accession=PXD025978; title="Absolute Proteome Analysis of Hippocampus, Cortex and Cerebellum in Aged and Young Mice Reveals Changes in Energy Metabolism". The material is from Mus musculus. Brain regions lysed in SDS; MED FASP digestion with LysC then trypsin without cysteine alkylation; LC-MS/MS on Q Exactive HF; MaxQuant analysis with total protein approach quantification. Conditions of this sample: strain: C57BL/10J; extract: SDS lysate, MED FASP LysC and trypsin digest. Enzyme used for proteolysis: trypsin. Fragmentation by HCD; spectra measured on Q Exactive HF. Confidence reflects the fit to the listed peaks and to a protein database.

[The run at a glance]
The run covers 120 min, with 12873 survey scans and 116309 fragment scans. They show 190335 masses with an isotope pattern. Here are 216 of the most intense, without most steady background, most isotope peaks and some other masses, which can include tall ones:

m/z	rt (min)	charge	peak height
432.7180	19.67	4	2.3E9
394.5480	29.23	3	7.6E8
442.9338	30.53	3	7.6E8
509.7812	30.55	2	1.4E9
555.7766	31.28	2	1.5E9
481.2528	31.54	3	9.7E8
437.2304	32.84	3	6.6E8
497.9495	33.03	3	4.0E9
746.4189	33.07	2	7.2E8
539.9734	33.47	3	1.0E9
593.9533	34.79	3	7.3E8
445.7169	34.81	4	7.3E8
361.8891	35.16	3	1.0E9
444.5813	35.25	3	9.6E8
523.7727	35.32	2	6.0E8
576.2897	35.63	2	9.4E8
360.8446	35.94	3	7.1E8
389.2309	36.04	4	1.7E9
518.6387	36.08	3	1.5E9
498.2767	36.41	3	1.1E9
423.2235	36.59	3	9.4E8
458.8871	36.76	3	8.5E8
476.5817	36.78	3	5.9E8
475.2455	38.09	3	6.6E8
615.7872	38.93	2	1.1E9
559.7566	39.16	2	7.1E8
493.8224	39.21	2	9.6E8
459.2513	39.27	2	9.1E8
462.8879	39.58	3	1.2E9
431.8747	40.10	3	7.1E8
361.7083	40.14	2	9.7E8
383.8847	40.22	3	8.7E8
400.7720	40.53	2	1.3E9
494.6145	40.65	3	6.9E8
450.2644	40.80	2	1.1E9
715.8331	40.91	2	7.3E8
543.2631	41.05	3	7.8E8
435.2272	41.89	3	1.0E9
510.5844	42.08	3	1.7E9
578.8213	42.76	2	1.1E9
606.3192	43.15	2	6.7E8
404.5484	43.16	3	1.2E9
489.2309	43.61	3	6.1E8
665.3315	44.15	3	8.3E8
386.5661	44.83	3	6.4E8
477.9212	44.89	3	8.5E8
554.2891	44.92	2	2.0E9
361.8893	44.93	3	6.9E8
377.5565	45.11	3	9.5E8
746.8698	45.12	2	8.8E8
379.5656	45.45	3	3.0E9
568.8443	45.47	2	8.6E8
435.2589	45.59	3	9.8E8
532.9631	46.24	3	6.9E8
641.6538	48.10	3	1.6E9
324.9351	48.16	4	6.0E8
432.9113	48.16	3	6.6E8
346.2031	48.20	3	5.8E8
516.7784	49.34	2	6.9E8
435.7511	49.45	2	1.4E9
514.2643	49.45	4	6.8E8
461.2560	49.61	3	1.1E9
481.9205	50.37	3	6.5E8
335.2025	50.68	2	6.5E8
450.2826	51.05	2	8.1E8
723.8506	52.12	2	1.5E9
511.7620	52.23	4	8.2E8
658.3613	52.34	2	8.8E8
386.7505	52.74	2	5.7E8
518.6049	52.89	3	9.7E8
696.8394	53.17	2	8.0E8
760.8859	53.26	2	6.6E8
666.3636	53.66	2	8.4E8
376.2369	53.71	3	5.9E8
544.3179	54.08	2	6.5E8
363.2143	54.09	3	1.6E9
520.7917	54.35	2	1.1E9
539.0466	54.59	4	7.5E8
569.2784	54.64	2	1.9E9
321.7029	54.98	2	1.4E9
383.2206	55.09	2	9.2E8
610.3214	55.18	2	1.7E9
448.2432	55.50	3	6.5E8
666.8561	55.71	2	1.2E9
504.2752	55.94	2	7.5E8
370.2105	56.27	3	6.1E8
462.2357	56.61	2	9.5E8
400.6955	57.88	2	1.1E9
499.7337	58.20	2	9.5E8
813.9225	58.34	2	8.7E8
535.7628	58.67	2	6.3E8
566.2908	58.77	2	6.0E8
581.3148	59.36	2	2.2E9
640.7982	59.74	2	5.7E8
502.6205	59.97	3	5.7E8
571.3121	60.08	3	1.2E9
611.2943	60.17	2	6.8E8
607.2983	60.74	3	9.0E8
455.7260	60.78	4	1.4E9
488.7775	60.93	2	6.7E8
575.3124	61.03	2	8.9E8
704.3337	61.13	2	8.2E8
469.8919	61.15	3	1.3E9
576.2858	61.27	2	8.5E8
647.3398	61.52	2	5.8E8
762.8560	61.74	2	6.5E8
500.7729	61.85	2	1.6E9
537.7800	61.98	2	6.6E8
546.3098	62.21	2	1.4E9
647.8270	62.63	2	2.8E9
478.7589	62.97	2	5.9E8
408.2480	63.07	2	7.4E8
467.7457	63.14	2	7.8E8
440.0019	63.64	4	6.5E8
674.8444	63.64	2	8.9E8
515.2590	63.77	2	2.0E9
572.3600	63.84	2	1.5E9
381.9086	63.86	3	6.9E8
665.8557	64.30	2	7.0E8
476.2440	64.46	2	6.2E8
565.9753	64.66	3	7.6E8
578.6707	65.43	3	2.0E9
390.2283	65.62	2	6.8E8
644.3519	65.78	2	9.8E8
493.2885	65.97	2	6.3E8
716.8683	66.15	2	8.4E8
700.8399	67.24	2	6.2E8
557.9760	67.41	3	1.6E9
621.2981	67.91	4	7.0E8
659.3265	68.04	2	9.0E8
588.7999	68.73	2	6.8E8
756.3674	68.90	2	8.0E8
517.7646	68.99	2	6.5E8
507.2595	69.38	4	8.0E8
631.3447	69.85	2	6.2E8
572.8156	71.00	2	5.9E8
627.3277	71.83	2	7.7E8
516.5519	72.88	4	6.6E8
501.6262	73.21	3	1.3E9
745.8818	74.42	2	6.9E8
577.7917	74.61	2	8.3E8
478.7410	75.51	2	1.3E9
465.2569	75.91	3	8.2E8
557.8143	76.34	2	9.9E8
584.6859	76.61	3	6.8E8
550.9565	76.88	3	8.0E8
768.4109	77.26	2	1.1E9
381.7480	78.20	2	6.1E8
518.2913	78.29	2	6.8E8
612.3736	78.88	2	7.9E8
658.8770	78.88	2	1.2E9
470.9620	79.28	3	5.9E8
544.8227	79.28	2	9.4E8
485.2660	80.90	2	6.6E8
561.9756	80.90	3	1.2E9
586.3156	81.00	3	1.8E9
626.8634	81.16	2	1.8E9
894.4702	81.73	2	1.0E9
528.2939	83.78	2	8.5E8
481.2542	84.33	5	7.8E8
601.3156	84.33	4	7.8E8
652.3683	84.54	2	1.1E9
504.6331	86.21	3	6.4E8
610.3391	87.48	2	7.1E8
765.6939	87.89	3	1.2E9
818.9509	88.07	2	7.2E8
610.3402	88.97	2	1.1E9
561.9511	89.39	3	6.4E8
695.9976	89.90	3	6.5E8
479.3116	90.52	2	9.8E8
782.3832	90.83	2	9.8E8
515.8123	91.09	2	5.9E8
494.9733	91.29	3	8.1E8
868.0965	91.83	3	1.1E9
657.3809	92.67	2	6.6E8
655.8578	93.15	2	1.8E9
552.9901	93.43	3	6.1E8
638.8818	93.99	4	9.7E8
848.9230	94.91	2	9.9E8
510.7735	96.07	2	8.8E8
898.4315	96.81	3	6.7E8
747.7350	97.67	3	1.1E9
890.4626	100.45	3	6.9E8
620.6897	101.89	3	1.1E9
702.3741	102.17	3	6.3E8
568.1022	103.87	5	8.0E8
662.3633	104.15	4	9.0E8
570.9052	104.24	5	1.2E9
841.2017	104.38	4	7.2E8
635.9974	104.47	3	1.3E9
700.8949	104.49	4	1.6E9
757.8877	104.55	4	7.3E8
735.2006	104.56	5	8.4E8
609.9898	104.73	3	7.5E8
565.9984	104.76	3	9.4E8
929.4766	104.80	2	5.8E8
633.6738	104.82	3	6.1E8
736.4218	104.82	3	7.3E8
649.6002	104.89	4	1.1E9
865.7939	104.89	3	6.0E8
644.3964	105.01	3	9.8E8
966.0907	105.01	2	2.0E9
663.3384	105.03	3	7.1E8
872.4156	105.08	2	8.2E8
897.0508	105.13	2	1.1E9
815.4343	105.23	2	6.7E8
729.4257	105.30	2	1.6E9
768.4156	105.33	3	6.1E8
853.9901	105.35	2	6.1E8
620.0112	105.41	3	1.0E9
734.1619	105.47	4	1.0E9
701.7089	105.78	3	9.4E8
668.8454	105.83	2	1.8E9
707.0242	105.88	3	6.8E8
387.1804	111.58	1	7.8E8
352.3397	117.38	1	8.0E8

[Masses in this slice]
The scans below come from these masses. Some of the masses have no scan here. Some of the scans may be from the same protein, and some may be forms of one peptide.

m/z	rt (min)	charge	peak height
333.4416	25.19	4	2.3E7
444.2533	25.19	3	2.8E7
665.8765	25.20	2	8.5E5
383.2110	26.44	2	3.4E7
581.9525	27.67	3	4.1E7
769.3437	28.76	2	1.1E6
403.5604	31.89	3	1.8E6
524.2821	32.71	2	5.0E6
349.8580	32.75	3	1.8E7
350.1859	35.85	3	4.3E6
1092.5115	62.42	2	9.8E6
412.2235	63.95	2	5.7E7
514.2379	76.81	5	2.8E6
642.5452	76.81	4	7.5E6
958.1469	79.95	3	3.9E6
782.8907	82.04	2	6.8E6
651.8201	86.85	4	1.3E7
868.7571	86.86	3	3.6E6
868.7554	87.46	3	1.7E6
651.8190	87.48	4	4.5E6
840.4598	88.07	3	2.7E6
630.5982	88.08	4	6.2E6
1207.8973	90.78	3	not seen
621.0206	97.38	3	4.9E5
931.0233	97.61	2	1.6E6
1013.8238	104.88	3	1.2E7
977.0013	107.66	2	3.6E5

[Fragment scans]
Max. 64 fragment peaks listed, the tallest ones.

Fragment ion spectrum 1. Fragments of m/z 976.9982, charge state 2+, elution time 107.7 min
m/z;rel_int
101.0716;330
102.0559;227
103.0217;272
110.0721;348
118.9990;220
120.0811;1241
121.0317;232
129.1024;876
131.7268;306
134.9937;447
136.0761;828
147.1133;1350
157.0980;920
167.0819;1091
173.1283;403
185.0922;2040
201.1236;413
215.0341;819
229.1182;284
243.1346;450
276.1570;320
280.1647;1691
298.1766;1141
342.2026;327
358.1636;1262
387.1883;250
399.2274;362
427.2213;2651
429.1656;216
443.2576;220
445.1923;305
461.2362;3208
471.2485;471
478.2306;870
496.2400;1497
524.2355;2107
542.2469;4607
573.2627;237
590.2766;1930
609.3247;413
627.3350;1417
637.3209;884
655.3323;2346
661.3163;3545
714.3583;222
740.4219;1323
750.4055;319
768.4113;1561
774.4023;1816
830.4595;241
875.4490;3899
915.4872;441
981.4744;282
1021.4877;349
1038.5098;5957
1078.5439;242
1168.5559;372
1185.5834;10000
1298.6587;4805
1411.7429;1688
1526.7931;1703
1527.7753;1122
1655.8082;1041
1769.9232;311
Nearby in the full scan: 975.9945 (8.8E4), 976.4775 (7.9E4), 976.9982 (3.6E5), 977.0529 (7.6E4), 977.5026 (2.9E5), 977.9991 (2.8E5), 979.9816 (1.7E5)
Candidate peptides:
- PSLEDLLFYTIAEGQEK | 0.99
Marked peaks: y1 147.1133; y2 276.1570; y4 461.2362; y5 590.2766; y6 661.3163; y7 774.4023; y8 875.4490; y9 1038.5098; y10 1185.5834; y11 1298.6587; y12 1411.7429; y13 1526.7931; y14 1655.8082; b2 185.0922; b3 298.1766; b4 427.2213; b5 542.2469; b6 655.3323; b7 768.4113; b8 915.4872; b9 1078.5439; y1-18 129.1024; y3-17 387.1883; y9-17 1021.4877; y10-17 1168.5559; b2-18 167.0819; b3-18 280.1647; b5-18 524.2355; b6-18 637.3209; b7-18 750.4055; a2 157.0980; a4 399.2274; a6 627.3350; a7 740.4219; int. SL-28 173.1283; int. SL 201.1236; int. DL 229.1182; int. LE 243.1346; int. DLL 342.2026; int. LED 358.1636; int. SLED 445.1923; int. LEDL 471.2485; imm(Q) 101.0716; imm(E) 102.0559; imm(F) 120.0811; imm(Y) 136.0761

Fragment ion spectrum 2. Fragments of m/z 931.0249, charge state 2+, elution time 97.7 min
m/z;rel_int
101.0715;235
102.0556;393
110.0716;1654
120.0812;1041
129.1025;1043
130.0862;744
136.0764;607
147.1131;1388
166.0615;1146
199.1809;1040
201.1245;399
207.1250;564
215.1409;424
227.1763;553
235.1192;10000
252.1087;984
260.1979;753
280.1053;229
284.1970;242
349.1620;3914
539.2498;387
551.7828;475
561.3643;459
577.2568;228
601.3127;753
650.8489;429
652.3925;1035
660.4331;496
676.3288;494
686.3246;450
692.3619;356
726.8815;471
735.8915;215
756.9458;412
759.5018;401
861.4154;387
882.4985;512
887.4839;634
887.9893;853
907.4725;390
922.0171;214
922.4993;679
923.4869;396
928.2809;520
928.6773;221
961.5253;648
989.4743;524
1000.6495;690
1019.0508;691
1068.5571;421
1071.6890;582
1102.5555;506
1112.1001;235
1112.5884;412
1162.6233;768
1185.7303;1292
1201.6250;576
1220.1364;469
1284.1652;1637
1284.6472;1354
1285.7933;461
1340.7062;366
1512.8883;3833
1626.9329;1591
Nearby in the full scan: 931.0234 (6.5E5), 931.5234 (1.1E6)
Candidate peptides:
- PHNPMVNAGAIVVTSLIK | 0.99
Marked peaks: y1 147.1131; y2 260.1979; y5 561.3643; y6 660.4331; y7 759.5018; y10 1000.6495; y11 1071.6890; y12 1185.7303; y15 1512.8883; y15(2+) 756.9458; y16 1626.9329; y17(2+) 882.4985; b2 235.1192; b3 349.1620; b5 577.2568; b6 676.3288; b8 861.4154; b10 989.4743; b11 1102.5555; b11(2+) 551.7828; b12 1201.6250; b12(2+) 601.3127; b13(2+) 650.8489; y1-18 129.1025; y1-17 130.0862; b14-18(2+) 692.3619; b15-18(2+) 735.8915; a2 207.1250; precursor-18(2+) 922.0171; precursor-17(2+) 922.4993; int. LI-28 199.1809; int. VT 201.1245; int. LI 227.1763; int. HN 252.1087; int. AIV 284.1970; imm(H) 110.0716

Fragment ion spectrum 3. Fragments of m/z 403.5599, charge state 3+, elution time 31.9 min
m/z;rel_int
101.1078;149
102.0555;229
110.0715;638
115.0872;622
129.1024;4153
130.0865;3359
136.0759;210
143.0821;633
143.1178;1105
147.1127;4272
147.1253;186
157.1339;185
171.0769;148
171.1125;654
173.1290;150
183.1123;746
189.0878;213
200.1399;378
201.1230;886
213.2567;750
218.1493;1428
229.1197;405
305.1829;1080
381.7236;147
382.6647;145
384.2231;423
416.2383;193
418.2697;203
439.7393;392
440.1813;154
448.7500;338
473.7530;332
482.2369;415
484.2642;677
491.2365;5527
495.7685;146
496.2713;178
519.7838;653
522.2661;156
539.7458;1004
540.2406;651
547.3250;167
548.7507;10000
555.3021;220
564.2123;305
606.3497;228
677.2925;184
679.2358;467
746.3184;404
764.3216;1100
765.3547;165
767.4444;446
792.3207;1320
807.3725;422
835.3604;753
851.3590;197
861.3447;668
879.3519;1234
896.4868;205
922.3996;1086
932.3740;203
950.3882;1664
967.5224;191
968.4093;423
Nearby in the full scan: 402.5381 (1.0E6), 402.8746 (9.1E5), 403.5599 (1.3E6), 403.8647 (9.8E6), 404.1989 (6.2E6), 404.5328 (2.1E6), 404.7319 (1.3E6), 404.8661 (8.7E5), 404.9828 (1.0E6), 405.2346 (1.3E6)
Candidate peptides:
- VAAAEGHVEVVK | 0.99
Marked peaks: y1 147.1127; y3(2+) 173.1290; y7 767.4444; y7(2+) 384.2231; y8 896.4868; y8(2+) 448.7500; y9 967.5224; y9(2+) 484.2642; y10(2+) 519.7838; y11(2+) 555.3021; b2 171.1125; y1-18 129.1024; y1-17 130.0865; y8-18(2+) 439.7393; a2 143.1178; imm(K) 101.1078; imm(E) 102.0555; imm(H) 110.0715

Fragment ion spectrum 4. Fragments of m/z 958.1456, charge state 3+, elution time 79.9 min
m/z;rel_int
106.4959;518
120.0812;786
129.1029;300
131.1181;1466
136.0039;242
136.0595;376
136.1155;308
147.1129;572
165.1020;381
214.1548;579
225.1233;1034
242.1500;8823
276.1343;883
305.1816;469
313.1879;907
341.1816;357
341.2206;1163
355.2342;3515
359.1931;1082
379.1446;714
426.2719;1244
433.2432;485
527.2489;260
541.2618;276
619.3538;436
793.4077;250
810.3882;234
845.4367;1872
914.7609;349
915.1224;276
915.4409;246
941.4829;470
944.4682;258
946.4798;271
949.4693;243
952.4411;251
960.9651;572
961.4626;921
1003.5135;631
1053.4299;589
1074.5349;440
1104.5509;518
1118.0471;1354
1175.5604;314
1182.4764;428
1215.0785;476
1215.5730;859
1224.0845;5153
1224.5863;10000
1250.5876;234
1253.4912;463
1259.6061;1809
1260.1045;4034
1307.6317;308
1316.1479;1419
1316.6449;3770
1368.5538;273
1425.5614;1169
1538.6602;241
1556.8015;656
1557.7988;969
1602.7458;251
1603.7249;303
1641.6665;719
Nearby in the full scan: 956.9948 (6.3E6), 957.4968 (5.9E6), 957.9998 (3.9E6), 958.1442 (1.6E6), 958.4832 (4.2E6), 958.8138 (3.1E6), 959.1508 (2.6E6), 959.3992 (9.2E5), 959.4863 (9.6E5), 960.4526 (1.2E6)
Candidate peptides:
- IQIAPDSGGLPERSCMLTGTPESVQSAK | 0.99
Marked peaks: y1 147.1129; y3 305.1816; y4 433.2432; y8 845.4367; y9 946.4798; y10 1003.5135; y11 1104.5509; y18(2+) 960.9651; y21(2+) 1074.5349; y22(2+) 1118.0471; y23(2+) 1175.5604; y24(2+) 1224.0845; y25(2+) 1259.6061; y26(2+) 1316.1479; b2 242.1500; b3 355.2342; b4 426.2719; y1-18 129.1029; y18-17(2+) 952.4411; y24-18(2+) 1215.0785; y24-17(2+) 1215.5730; y25-18(2+) 1250.5876; y26-17(2+) 1307.6317; b2-17 225.1233; a2 214.1548; int. QIA 313.1879; int. PDSGGL 527.2489; int. PESVQ 541.2618; y18(2+) isotope 961.4626; y24(2+) isotope 1224.5863; y25(2+) isotope 1260.1045; y26(2+) isotope 1316.6449

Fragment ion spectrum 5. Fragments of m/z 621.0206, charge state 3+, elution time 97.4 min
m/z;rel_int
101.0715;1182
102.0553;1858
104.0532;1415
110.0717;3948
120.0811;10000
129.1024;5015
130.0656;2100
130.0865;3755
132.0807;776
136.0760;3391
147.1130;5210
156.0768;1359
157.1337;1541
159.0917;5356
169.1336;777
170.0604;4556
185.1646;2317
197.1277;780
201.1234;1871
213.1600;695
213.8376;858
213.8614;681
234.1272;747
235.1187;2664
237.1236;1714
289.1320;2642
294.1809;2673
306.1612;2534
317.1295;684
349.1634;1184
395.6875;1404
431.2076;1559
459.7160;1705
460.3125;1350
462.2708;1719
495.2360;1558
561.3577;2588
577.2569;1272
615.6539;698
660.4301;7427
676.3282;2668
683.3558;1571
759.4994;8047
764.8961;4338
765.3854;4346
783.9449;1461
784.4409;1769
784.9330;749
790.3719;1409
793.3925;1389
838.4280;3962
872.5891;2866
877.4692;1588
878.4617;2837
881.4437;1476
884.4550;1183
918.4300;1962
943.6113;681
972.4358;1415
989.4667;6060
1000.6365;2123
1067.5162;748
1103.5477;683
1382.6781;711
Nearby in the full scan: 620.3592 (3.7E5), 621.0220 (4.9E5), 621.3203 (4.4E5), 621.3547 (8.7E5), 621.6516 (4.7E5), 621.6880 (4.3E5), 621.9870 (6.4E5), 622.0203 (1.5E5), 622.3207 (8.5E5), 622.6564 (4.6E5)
The same neutral mass as scan 2, at another charge and at about the same time. The peaks in common include scan 2's b5, b6, b10, y1, y5, y6, y7 and y10.
Candidate peptides:
- PHNPMVNAGAIVVTSLIK | 0.99
Marked peaks: y1 147.1130; y4 460.3125; y5 561.3577; y6 660.4301; y7 759.4994; y8 872.5891; y9 943.6113; y10 1000.6365; b2 235.1187; b3 349.1634; b5 577.2569; b5(2+) 289.1320; b6 676.3282; b7 790.3719; b7(2+) 395.6875; b8(2+) 431.2076; b9 918.4300; b9(2+) 459.7160; b10 989.4667; b10(2+) 495.2360; y1-18 129.1024; y1-17 130.0865; b10-17 972.4358; int. IV-28 185.1646; int. VT 201.1234; int. IV 213.1600; imm(M) 104.0532; imm(H) 110.0717

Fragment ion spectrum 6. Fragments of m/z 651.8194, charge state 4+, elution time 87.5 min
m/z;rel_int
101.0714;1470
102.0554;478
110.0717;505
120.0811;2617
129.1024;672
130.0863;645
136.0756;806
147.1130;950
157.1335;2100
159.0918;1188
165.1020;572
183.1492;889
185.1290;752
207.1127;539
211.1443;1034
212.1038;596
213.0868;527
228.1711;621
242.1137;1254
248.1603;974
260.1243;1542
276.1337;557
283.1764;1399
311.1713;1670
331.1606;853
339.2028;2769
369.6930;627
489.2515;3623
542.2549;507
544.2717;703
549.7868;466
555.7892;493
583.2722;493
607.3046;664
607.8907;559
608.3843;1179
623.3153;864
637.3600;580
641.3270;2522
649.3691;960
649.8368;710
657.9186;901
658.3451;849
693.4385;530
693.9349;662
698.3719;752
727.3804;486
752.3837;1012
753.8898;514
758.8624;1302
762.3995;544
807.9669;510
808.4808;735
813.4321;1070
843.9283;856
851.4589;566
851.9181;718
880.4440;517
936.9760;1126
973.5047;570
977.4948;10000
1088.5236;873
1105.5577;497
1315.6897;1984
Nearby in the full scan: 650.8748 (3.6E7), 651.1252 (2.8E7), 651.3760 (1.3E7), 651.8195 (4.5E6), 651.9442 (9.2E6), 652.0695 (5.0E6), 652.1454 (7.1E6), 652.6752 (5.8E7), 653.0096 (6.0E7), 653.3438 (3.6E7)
Candidate peptides:
- FSPDLWGVSVCTVDGQRHSIGDTK | 0.90
Marked peaks: y1 147.1130; y2 248.1603; y10(2+) 549.7868; y11(2+) 607.3046; y14(2+) 758.8624; y16(2+) 851.9181; y1-18 129.1024; y1-17 130.0863; b5-18 542.2549; a2 207.1127; imm(Q) 101.0714; imm(H) 110.0717; imm(F) 120.0811; imm(W) 159.0918
Likely also present: TSAAPGGVPLQPQDLEFTK, charge 3, m/z 652.68; its peaks: b3 260.1243; b4 331.1606; y5 637.3600; b8 641.3270; y6 752.3837; b10 851.4589; y7 880.4440; y8 977.4948; y9 1105.5577; y11 1315.6897

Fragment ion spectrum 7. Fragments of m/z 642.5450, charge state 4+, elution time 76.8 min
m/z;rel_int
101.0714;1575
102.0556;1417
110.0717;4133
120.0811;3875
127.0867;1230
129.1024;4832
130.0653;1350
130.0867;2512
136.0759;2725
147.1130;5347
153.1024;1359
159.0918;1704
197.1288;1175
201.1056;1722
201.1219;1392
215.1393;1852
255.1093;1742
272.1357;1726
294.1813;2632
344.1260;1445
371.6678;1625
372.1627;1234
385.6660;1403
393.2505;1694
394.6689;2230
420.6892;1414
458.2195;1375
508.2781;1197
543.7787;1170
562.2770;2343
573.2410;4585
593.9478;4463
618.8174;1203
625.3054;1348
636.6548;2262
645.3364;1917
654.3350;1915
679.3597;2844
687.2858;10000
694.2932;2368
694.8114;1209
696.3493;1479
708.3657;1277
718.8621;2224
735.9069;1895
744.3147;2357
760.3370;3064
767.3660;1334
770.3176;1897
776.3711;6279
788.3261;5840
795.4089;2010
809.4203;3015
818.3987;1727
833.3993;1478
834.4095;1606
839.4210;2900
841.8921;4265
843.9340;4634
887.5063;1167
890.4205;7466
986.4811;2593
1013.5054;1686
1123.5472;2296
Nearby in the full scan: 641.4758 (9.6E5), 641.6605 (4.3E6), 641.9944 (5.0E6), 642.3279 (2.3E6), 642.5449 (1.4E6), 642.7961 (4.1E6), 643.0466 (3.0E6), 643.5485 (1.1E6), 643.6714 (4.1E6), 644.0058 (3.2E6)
Candidate peptides:
- DRWN(+0.98)NTPMDEALHFGHHDVFK | 0.85
- DRWNN(+0.98)TPMDEALHFGHHDVFK | 0.05
The fragments leave the site open.
Marked peaks for the leading candidate: y1 147.1130; y2 294.1813; y3 393.2505; y3(2+) 197.1288; y4 508.2781; y5 645.3364; y7 839.4210; y8 986.4811; y9 1123.5472; y9(2+) 562.2770; y10(2+) 618.8174; y11(2+) 654.3350; y12(2+) 718.8621; y13(2+) 776.3711; y14(2+) 841.8921; y15(2+) 890.4205; y15(3+) 593.9478; b2 272.1357; b3 458.2195; b4 573.2410; b5 687.2858; b6 788.3261; b6(2+) 394.6689; y1-18 129.1024; y1-17 130.0867; y13-18(2+) 767.3660; b2-17 255.1093; b6-18 770.3176; b6-18(2+) 385.6660; a6 760.3370; int. PMD 344.1260; imm(E) 102.0556; imm(H) 110.0717; imm(F) 120.0811; imm(W) 159.0918

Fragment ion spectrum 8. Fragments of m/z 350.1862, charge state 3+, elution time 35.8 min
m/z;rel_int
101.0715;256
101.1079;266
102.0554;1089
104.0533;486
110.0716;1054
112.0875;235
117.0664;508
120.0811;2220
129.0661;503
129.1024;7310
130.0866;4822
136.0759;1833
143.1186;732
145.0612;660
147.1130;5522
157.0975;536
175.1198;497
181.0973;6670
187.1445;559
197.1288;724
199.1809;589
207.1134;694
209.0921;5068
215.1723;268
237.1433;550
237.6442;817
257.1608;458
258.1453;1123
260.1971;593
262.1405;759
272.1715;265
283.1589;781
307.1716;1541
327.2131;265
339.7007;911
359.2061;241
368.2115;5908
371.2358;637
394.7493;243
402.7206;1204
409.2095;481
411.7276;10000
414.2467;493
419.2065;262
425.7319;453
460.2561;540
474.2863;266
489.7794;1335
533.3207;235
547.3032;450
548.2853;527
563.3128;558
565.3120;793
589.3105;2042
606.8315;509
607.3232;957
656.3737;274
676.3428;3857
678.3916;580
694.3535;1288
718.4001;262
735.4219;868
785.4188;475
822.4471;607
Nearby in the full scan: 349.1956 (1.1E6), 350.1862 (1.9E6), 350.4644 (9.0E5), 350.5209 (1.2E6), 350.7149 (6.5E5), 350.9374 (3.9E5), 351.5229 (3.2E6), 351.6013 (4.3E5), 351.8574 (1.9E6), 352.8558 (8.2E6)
Candidate peptides:
- EPSGLRFN(+0.98)K | 0.99
Marked peaks: y1 147.1130; y2 262.1405; y3 409.2095; y4 565.3120; y4(2+) 283.1589; y5 678.3916; y5(2+) 339.7007; y6 735.4219; y6(2+) 368.2115; y7 822.4471; y7(2+) 411.7276; y8(2+) 460.2561; y8(3+) 307.1716; y1-18 129.1024; y1-17 130.0866; y4-18 547.3032; y4-17 548.2853; y7-18(2+) 402.7206; b2-18 209.0921; a1 102.0554; int. SG-28 117.0664; int. SG 145.0612; int. SGL 258.1453; int. GLR 327.2131; int. SGLR 414.2467; int. RFN(+0.98) 419.2065; int. GLRF 474.2863; imm(K) 101.1079; imm(R-17) 112.0875; imm(F) 120.0811

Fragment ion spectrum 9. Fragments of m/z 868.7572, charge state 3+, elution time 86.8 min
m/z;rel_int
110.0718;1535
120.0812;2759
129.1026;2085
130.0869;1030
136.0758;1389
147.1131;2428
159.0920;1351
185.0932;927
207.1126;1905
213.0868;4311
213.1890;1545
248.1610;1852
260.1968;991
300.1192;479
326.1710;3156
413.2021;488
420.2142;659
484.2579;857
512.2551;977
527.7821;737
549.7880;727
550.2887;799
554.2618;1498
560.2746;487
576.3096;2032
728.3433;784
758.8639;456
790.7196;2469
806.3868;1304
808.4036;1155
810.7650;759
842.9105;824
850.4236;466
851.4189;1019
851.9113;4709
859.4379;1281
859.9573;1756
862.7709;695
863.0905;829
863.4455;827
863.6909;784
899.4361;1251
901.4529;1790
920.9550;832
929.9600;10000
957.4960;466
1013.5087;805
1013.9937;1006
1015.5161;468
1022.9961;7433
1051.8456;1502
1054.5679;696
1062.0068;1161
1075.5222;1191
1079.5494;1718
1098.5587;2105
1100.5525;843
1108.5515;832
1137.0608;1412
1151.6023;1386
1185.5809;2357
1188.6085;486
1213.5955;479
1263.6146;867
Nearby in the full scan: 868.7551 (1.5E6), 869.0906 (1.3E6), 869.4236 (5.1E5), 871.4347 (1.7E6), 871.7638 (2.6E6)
Same neutral mass as scan 6, in a different charge state. Recurring here: that scan's y1, y2, y10(2+), y14(2+) and y16(2+).
Candidate peptides:
- FSPDLWGVSVCTVDGQRHSIGDTK | 0.99
Marked peaks: y1 147.1131; y2 248.1610; y4 420.2142; y10 1098.5587; y10(2+) 549.7880; y11 1213.5955; y14(2+) 758.8639; y15(2+) 808.4036; y16(2+) 851.9113; y17(2+) 901.4529; y18(2+) 929.9600; y19(2+) 1022.9961; y20(2+) 1079.5494; y21(2+) 1137.0608; y22(2+) 1185.5809; y22(3+) 790.7196; b5 560.2746; y1-18 129.1026; y1-17 130.0869; y16-18(2+) 842.9105; y18-18(2+) 920.9550; y19-18(2+) 1013.9937; b6-18 728.3433; a2 207.1126; precursor-17(3+) 863.0905; int. SP 185.0932; int. PD 213.0868; int. SPD 300.1192; int. PDL 326.1710; int. SPDL 413.2021; int. PDLW 512.2551; imm(H) 110.0718; imm(F) 120.0812; imm(W) 159.0920; y10(2+) isotope 550.2887

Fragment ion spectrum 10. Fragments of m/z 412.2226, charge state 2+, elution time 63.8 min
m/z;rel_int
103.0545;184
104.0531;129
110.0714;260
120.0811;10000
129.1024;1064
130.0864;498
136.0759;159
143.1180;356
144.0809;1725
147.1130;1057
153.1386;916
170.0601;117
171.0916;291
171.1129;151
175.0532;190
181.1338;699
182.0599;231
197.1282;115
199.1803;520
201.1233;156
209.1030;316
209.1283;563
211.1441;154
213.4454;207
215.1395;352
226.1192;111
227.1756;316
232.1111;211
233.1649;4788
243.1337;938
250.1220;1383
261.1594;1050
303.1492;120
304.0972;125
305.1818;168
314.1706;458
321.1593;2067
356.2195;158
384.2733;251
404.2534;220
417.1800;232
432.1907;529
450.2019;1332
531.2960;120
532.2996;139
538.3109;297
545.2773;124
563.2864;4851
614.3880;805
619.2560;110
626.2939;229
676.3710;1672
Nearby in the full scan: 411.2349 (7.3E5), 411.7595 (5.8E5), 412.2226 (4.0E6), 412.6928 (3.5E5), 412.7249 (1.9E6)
Candidate peptides:
- FLLEACK | 0.98
Marked peaks: y1 147.1130; y2 250.1220; y3 321.1593; y4 450.2019; y5 563.2864; y6 676.3710; b2 261.1594; y1-18 129.1024; y1-17 130.0864; y2-18 232.1111; y3-18 303.1492; y4-18 432.1907; y5-18 545.2773; a2 233.1649; int. AC 175.0532; int. LL-28 199.1803; int. LE-28 215.1395; int. LL 227.1756; int. LE 243.1337; int. EAC 304.0972; int. LEA 314.1706; int. LLE 356.2195; int. LEAC 417.1800; imm(F) 120.0811

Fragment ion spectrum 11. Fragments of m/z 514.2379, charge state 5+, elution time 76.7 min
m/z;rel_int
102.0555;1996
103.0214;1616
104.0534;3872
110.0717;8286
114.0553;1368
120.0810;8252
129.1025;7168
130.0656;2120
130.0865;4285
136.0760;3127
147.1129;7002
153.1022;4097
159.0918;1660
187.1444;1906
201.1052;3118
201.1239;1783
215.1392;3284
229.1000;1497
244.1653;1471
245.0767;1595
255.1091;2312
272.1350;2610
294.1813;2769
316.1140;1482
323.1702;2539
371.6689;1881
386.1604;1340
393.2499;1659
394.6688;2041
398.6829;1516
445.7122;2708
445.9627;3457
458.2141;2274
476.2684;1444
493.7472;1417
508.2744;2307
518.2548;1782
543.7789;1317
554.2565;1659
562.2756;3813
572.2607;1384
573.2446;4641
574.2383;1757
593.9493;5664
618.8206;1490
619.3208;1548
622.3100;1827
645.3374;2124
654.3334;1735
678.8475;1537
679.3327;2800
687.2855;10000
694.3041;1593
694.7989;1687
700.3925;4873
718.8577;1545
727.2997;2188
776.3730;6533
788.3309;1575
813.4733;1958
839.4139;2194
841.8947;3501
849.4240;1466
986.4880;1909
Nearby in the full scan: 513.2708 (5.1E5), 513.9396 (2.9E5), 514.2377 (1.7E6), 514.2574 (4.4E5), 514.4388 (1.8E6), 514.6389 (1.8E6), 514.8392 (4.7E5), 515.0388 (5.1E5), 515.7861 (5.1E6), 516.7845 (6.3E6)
The same neutral mass as scan 7, at another charge and at about the same time. The peaks in common include that scan's y8, y9(2+), y10(2+), y11(2+), y12(2+), y13(2+), y14(2+) and y15(3+).
Candidate peptides:
- DRWN(+0.98)NTPMDEALHFGHHDVFK | 0.65
- DRWNN(+0.98)TPMDEALHFGHHDVFK | 0.30
The fragments leave the site open.
Marked peaks for the leading candidate: y1 147.1129; y2 294.1813; y3 393.2499; y4 508.2744; y5 645.3374; y5(2+) 323.1702; y7 839.4139; y8 986.4880; y8(2+) 493.7472; y9(2+) 562.2756; y10(2+) 618.8206; y11(2+) 654.3334; y12(2+) 718.8577; y13(2+) 776.3730; y14(2+) 841.8947; y15(3+) 593.9493; b2 272.1350; b3 458.2141; b4 573.2446; b5 687.2855; b6 788.3309; b6(2+) 394.6688; y1-18 129.1025; y1-17 130.0865; b2-17 255.1091; b6-17(2+) 386.1604; int. PM-28 201.1052; int. PM 229.1000; int. DE 245.0767; int. DEA 316.1140; int. RWN(+0.98)N 572.2607; imm(E) 102.0555; imm(M) 104.0534; imm(H) 110.0717; imm(F) 120.0810; imm(W) 159.0918; y10(2+) isotope 619.3208

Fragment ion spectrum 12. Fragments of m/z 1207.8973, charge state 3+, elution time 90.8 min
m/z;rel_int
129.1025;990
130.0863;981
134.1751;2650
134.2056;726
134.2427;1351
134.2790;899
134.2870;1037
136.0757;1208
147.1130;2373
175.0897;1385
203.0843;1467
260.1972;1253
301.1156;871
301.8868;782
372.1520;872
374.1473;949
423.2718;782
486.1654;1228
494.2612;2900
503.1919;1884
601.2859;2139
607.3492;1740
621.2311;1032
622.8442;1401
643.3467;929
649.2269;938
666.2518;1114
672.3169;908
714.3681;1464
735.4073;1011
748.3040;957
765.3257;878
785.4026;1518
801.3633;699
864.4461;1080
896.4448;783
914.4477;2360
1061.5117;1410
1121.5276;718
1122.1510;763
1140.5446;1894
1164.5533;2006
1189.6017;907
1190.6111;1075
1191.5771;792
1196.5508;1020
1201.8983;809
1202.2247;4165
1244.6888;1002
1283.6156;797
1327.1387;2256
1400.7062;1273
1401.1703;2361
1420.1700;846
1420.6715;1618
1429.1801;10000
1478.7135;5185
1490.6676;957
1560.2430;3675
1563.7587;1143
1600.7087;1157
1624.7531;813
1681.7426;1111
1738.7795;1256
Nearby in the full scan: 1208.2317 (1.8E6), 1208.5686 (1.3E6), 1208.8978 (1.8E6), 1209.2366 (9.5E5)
Candidate peptides:
- MAGNEYVGFSNATFQSERESGDRNFAIGYYLK | 0.90
Marked peaks: y1 147.1130; y2 260.1972; y5 643.3467; y10 1244.6888; y10(2+) 622.8442; y19(2+) 1140.5446; y22(2+) 1283.6156; y23(2+) 1327.1387; y25(2+) 1429.1801; y26(2+) 1478.7135; y27(2+) 1560.2430; y28(2+) 1624.7531; y29(3+) 1121.5276; b2 203.0843; b4 374.1473; b5 503.1919; b6 666.2518; b7 765.3257; b30(2+) 1681.7426; y1-18 129.1025; y1-17 130.0863; y25-18(2+) 1420.1700; y25-17(2+) 1420.6715; b5-17 486.1654; b6-17 649.2269; b7-17 748.3040; a2 175.0897; precursor-18(3+) 1201.8983; precursor-17(3+) 1202.2247; int. GNE 301.1156; int. AGNE 372.1520; imm(Y) 136.0757

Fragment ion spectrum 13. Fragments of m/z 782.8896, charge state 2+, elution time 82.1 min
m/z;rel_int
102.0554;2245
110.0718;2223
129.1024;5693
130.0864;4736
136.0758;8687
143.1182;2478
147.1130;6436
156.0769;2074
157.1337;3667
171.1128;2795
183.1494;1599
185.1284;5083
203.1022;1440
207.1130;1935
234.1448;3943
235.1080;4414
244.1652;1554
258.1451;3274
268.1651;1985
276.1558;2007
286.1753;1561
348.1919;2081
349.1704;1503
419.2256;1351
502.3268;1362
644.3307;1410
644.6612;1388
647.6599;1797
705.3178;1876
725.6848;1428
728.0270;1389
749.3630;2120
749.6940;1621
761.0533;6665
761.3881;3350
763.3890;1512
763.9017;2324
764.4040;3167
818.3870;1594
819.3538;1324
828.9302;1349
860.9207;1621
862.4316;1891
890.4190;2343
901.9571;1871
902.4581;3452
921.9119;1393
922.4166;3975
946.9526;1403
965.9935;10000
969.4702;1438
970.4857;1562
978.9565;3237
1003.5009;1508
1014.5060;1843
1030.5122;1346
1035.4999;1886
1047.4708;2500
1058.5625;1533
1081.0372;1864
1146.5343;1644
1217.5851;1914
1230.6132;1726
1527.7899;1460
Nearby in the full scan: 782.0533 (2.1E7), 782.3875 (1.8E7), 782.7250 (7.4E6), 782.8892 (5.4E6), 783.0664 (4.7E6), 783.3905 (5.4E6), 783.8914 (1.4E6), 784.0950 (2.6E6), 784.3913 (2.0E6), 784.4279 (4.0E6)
Candidate peptides:
- YAIAVNDLGTEYVH | 0.80
Marked peaks: y1 156.0769; y6 705.3178; y9 1047.4708; y10 1146.5343; y11 1217.5851; b2 235.1080; b3 348.1919; b4 419.2256; a2 207.1130; imm(E) 102.0554; imm(H) 110.0718; imm(Y) 136.0758

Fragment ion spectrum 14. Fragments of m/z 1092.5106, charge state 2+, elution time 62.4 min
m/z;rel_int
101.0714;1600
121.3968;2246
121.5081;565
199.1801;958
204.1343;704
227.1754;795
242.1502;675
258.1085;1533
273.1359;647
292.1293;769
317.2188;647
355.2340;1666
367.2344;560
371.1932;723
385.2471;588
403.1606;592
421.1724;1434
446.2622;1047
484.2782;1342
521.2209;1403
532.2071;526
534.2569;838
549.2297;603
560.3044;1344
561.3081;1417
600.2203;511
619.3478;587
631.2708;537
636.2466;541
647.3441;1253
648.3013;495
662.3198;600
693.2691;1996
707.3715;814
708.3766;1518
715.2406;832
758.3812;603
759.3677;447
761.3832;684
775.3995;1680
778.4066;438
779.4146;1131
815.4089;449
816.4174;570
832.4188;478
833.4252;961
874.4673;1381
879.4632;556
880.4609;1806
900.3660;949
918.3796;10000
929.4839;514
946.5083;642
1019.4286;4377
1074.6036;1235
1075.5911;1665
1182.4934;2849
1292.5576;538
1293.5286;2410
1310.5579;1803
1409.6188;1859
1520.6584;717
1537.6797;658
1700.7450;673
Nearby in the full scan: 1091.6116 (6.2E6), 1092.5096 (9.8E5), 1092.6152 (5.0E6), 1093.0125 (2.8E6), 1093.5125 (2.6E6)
Candidate peptides:
- ILQEYQVQYTPQGDSDDGK | 0.99
Marked peaks: y2 204.1343; y5 521.2209; y6 636.2466; y7 693.2691; y9 918.3796; y10 1019.4286; y11 1182.4934; y12 1310.5579; y13 1409.6188; y14 1537.6797; y15 1700.7450; b2 227.1754; b3 355.2340; b4 484.2782; b5 647.3441; b6 775.3995; b7 874.4673; y9-18 900.3660; y12-17 1293.5286; y14-17 1520.6584; a2 199.1801; a5 619.3478; int. LQ 242.1502; int. QE 258.1085; int. YQ 292.1293; int. LQE 371.1932; int. QEY-18 403.1606; int. QEY 421.1724; int. LQEY 534.2569; int. QEYQ 549.2297; imm(Q) 101.0714

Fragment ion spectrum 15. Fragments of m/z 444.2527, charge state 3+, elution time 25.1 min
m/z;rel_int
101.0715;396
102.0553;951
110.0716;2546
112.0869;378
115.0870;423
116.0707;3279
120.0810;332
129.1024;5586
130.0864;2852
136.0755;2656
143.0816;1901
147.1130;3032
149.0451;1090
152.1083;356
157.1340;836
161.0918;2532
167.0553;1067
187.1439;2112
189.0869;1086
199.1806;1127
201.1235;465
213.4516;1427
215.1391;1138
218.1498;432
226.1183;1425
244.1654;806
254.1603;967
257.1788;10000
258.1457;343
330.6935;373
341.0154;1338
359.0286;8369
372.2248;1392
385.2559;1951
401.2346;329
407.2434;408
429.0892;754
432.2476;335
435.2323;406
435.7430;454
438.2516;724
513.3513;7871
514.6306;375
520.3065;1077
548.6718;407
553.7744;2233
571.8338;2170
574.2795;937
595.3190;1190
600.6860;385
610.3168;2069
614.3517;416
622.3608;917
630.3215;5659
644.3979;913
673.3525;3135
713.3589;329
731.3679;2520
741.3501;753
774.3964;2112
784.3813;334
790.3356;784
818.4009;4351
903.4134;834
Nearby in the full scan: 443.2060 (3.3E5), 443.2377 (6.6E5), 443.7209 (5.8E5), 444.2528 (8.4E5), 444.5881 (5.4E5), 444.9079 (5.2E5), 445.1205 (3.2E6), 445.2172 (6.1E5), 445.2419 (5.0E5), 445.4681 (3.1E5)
Candidate peptides:
- STGLRTSDPRLK | 0.90
Marked peaks: y1 147.1130; y4 513.3513; y4(2+) 257.1788; y10(2+) 571.8338; y11(2+) 622.3608; b2 189.0869; b8 818.4009; y1-18 129.1024; y1-17 130.0864; a2 161.0918; precursor-18(3+) 438.2516; imm(R-17) 112.0869

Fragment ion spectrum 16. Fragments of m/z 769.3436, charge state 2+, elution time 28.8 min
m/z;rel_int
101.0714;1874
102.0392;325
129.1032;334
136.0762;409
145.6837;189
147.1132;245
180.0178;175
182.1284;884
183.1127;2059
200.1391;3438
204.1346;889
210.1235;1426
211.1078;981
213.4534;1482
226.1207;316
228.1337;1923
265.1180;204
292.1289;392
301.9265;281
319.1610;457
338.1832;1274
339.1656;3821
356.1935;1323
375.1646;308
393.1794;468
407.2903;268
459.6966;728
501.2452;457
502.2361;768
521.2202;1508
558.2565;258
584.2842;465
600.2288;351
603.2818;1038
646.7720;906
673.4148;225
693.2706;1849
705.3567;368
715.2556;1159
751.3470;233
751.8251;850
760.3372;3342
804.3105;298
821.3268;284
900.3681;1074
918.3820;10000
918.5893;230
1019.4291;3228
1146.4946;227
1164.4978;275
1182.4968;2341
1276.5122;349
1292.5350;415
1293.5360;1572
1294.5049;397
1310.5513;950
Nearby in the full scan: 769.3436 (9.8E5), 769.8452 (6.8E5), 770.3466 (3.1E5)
Against scan 14, the neutral mass is about 646.33 Da lighter. The peaks in common include that scan's y2, y5, y7, y9, y10, y11 and y12. Shifted by that mass: scan 14's b7 to 228.1337 (b2 here).
Candidate peptides:
- QVQYTPQGDSDDGK | 0.99
Marked peaks: y1 147.1132; y2 204.1346; y3 319.1610; y5 521.2202; y7 693.2706; y8 821.3268; y9 918.3820; y9(2+) 459.6966; y10 1019.4291; y11 1182.4968; y12 1310.5513; b2 228.1337; b3 356.1935; y1-18 129.1032; y9-18 900.3681; y12-18 1292.5350; y12-17 1293.5360; y12-18(2+) 646.7720; b2-18 210.1235; b2-17 211.1078; b3-18 338.1832; b3-17 339.1656; b4-18 501.2452; b5-17 603.2818; a1 101.0714; a2 200.1391; precursor-18(2+) 760.3372; int. PQ 226.1207; int. YT 265.1180; int. QY 292.1289; int. QYT-18 375.1646; int. QYT 393.1794; int. PQGDSD 600.2288; imm(Y) 136.0762

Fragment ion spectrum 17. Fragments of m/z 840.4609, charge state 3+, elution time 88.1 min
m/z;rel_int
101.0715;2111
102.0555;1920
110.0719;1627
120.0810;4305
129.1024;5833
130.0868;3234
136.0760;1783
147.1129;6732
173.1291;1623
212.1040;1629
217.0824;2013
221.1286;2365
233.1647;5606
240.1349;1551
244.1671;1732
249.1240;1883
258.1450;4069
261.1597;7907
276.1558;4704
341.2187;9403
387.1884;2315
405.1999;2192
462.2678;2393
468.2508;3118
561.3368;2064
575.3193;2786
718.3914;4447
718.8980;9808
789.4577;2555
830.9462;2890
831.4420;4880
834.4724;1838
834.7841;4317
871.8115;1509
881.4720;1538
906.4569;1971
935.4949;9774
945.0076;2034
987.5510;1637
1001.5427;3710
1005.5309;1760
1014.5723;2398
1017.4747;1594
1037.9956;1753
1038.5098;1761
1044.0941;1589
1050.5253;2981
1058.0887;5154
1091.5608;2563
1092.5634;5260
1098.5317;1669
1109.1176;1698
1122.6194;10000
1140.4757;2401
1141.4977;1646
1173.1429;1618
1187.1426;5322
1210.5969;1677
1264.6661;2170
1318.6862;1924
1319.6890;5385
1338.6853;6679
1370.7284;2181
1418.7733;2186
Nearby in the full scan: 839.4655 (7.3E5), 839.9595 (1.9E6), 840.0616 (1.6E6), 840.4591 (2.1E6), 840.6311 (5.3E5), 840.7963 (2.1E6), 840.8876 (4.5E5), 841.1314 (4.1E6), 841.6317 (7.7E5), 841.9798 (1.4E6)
Candidate peptides:
- LFTIRGTPQQIDYARQLIEEK | 0.99
Marked peaks: y1 147.1129; y2 276.1558; y3 405.1999; y9(2+) 575.3193; y10 1264.6661; b2 261.1597; b7 789.4577; b9 1014.5723; b12 1370.7284; b16(2+) 945.0076; b17(2+) 1001.5427; b18(2+) 1058.0887; b19(2+) 1122.6194; b20(2+) 1187.1426; y1-18 129.1024; y1-17 130.0868; y2-18 258.1450; y3-18 387.1884; a2 233.1647; precursor-17(3+) 834.7841; int. FT-28 221.1286; int. FT 249.1240; imm(Q) 101.0715; imm(E) 102.0555; imm(F) 120.0810; imm(Y) 136.0760

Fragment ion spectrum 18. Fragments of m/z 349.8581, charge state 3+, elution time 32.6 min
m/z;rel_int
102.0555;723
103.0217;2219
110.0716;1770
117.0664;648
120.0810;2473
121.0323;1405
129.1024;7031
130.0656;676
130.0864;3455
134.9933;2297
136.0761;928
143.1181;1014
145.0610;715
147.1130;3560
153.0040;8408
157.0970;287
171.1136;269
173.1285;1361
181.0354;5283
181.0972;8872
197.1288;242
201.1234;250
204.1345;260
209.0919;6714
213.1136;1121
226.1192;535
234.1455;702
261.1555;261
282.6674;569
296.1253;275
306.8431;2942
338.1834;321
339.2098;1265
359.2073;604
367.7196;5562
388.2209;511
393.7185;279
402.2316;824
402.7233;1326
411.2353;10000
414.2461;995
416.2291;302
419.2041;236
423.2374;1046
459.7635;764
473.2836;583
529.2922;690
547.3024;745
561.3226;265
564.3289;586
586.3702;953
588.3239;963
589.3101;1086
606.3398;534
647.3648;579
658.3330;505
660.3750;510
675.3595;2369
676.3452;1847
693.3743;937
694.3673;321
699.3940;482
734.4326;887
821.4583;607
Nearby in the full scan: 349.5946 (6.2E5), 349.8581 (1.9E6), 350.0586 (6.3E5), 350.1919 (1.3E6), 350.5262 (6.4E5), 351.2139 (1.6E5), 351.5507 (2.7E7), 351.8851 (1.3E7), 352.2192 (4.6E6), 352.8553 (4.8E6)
Relative to scan 8, this peptide measures about 0.98 Da lighter. Shared peaks include scan 8's y1. Shifted by that mass, divided by the ion's charge: that scan's y2 to 261.1555, y4 to 564.3289, y4(2+) to 282.6674, y5(2+) to 339.2098, y6 to 734.4326.
Candidate peptides:
- EPSGLRFNK | 0.99
Marked peaks: y1 147.1130; y2 261.1555; y4 564.3289; y4(2+) 282.6674; y5(2+) 339.2098; y6 734.4326; y6(2+) 367.7196; y7 821.4583; y7(2+) 411.2353; y8(2+) 459.7635; y8(3+) 306.8431; y1-18 129.1024; y1-17 130.0864; y4-17 547.3024; y5-17 660.3750; y6-17(2+) 359.2073; y7-18(2+) 402.2316; y7-17(2+) 402.7233; b2-18 209.0919; b3-18 296.1253; a1 102.0555; int. SGLR 414.2461; imm(F) 120.0810

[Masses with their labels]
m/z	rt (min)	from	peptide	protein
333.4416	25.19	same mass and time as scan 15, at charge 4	STGLRTSDPRLK	Gls
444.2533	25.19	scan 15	STGLRTSDPRLK	Gls
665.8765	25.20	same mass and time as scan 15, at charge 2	STGLRTSDPRLK	Gls
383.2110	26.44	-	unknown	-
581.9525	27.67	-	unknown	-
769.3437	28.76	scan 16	QVQYTPQGDSDDGK	Gls
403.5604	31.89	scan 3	VAAAEGHVEVVK	Gls
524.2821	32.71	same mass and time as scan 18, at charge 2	EPSGLRFNK	Gls
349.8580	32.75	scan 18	EPSGLRFNK	Gls
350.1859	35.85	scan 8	EPSGLRFN(+0.98)K	Gls
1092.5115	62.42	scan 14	ILQEYQVQYTPQGDSDDGK	Gls
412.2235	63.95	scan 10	FLLEACK	Gls (or a close relative)
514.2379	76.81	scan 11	DRWN(+0.98)NTPMDEALHFGHHDVFK (site uncertain)	Gls
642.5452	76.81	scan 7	DRWN(+0.98)NTPMDEALHFGHHDVFK (site uncertain)	Gls
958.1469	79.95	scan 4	IQIAPDSGGLPERSCMLTGTPESVQSAK	Fubp1
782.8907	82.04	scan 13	YAIAVNDLGTEYVH (uncertain)	Gls, if the peptide is right
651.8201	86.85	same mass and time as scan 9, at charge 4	FSPDLWGVSVCTVDGQRHSIGDTK	Gls
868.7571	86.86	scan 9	FSPDLWGVSVCTVDGQRHSIGDTK	Gls
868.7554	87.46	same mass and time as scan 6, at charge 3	FSPDLWGVSVCTVDGQRHSIGDTK	Gls
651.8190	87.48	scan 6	FSPDLWGVSVCTVDGQRHSIGDTK	Gls
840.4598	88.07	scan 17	LFTIRGTPQQIDYARQLIEEK	Fubp1
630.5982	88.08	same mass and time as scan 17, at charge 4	LFTIRGTPQQIDYARQLIEEK	Fubp1
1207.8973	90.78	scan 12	MAGNEYVGFSNATFQSERESGDRNFAIGYYLK	Gls
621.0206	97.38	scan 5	PHNPMVNAGAIVVTSLIK	Gls
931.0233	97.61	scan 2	PHNPMVNAGAIVVTSLIK	Gls
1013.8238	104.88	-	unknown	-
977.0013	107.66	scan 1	PSLEDLLFYTIAEGQEK	Gls

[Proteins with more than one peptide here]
- Scans 1, 2, 3, 5, 6, 7, 8, 9, 10, 11, 12, 14, 15, 16 and 18: 11 peptides of Glutaminase kidney isoform, mitochondrial (Gls, D3Z7P3). These scans cover residues 142-158, 170-181, 261-284, 317-325, 334-351, 370-401, 597-615 and 622-661 of its 674 residues. 1 of the peptides could also come from a close relative. Scan 13 may belong here too.
- Scans 4 and 17: 2 peptides of Far upstream element-binding protein 1 (Fubp1, Q91WJ8). These scans cover residues 130-157 and 422-442 of its 651 residues.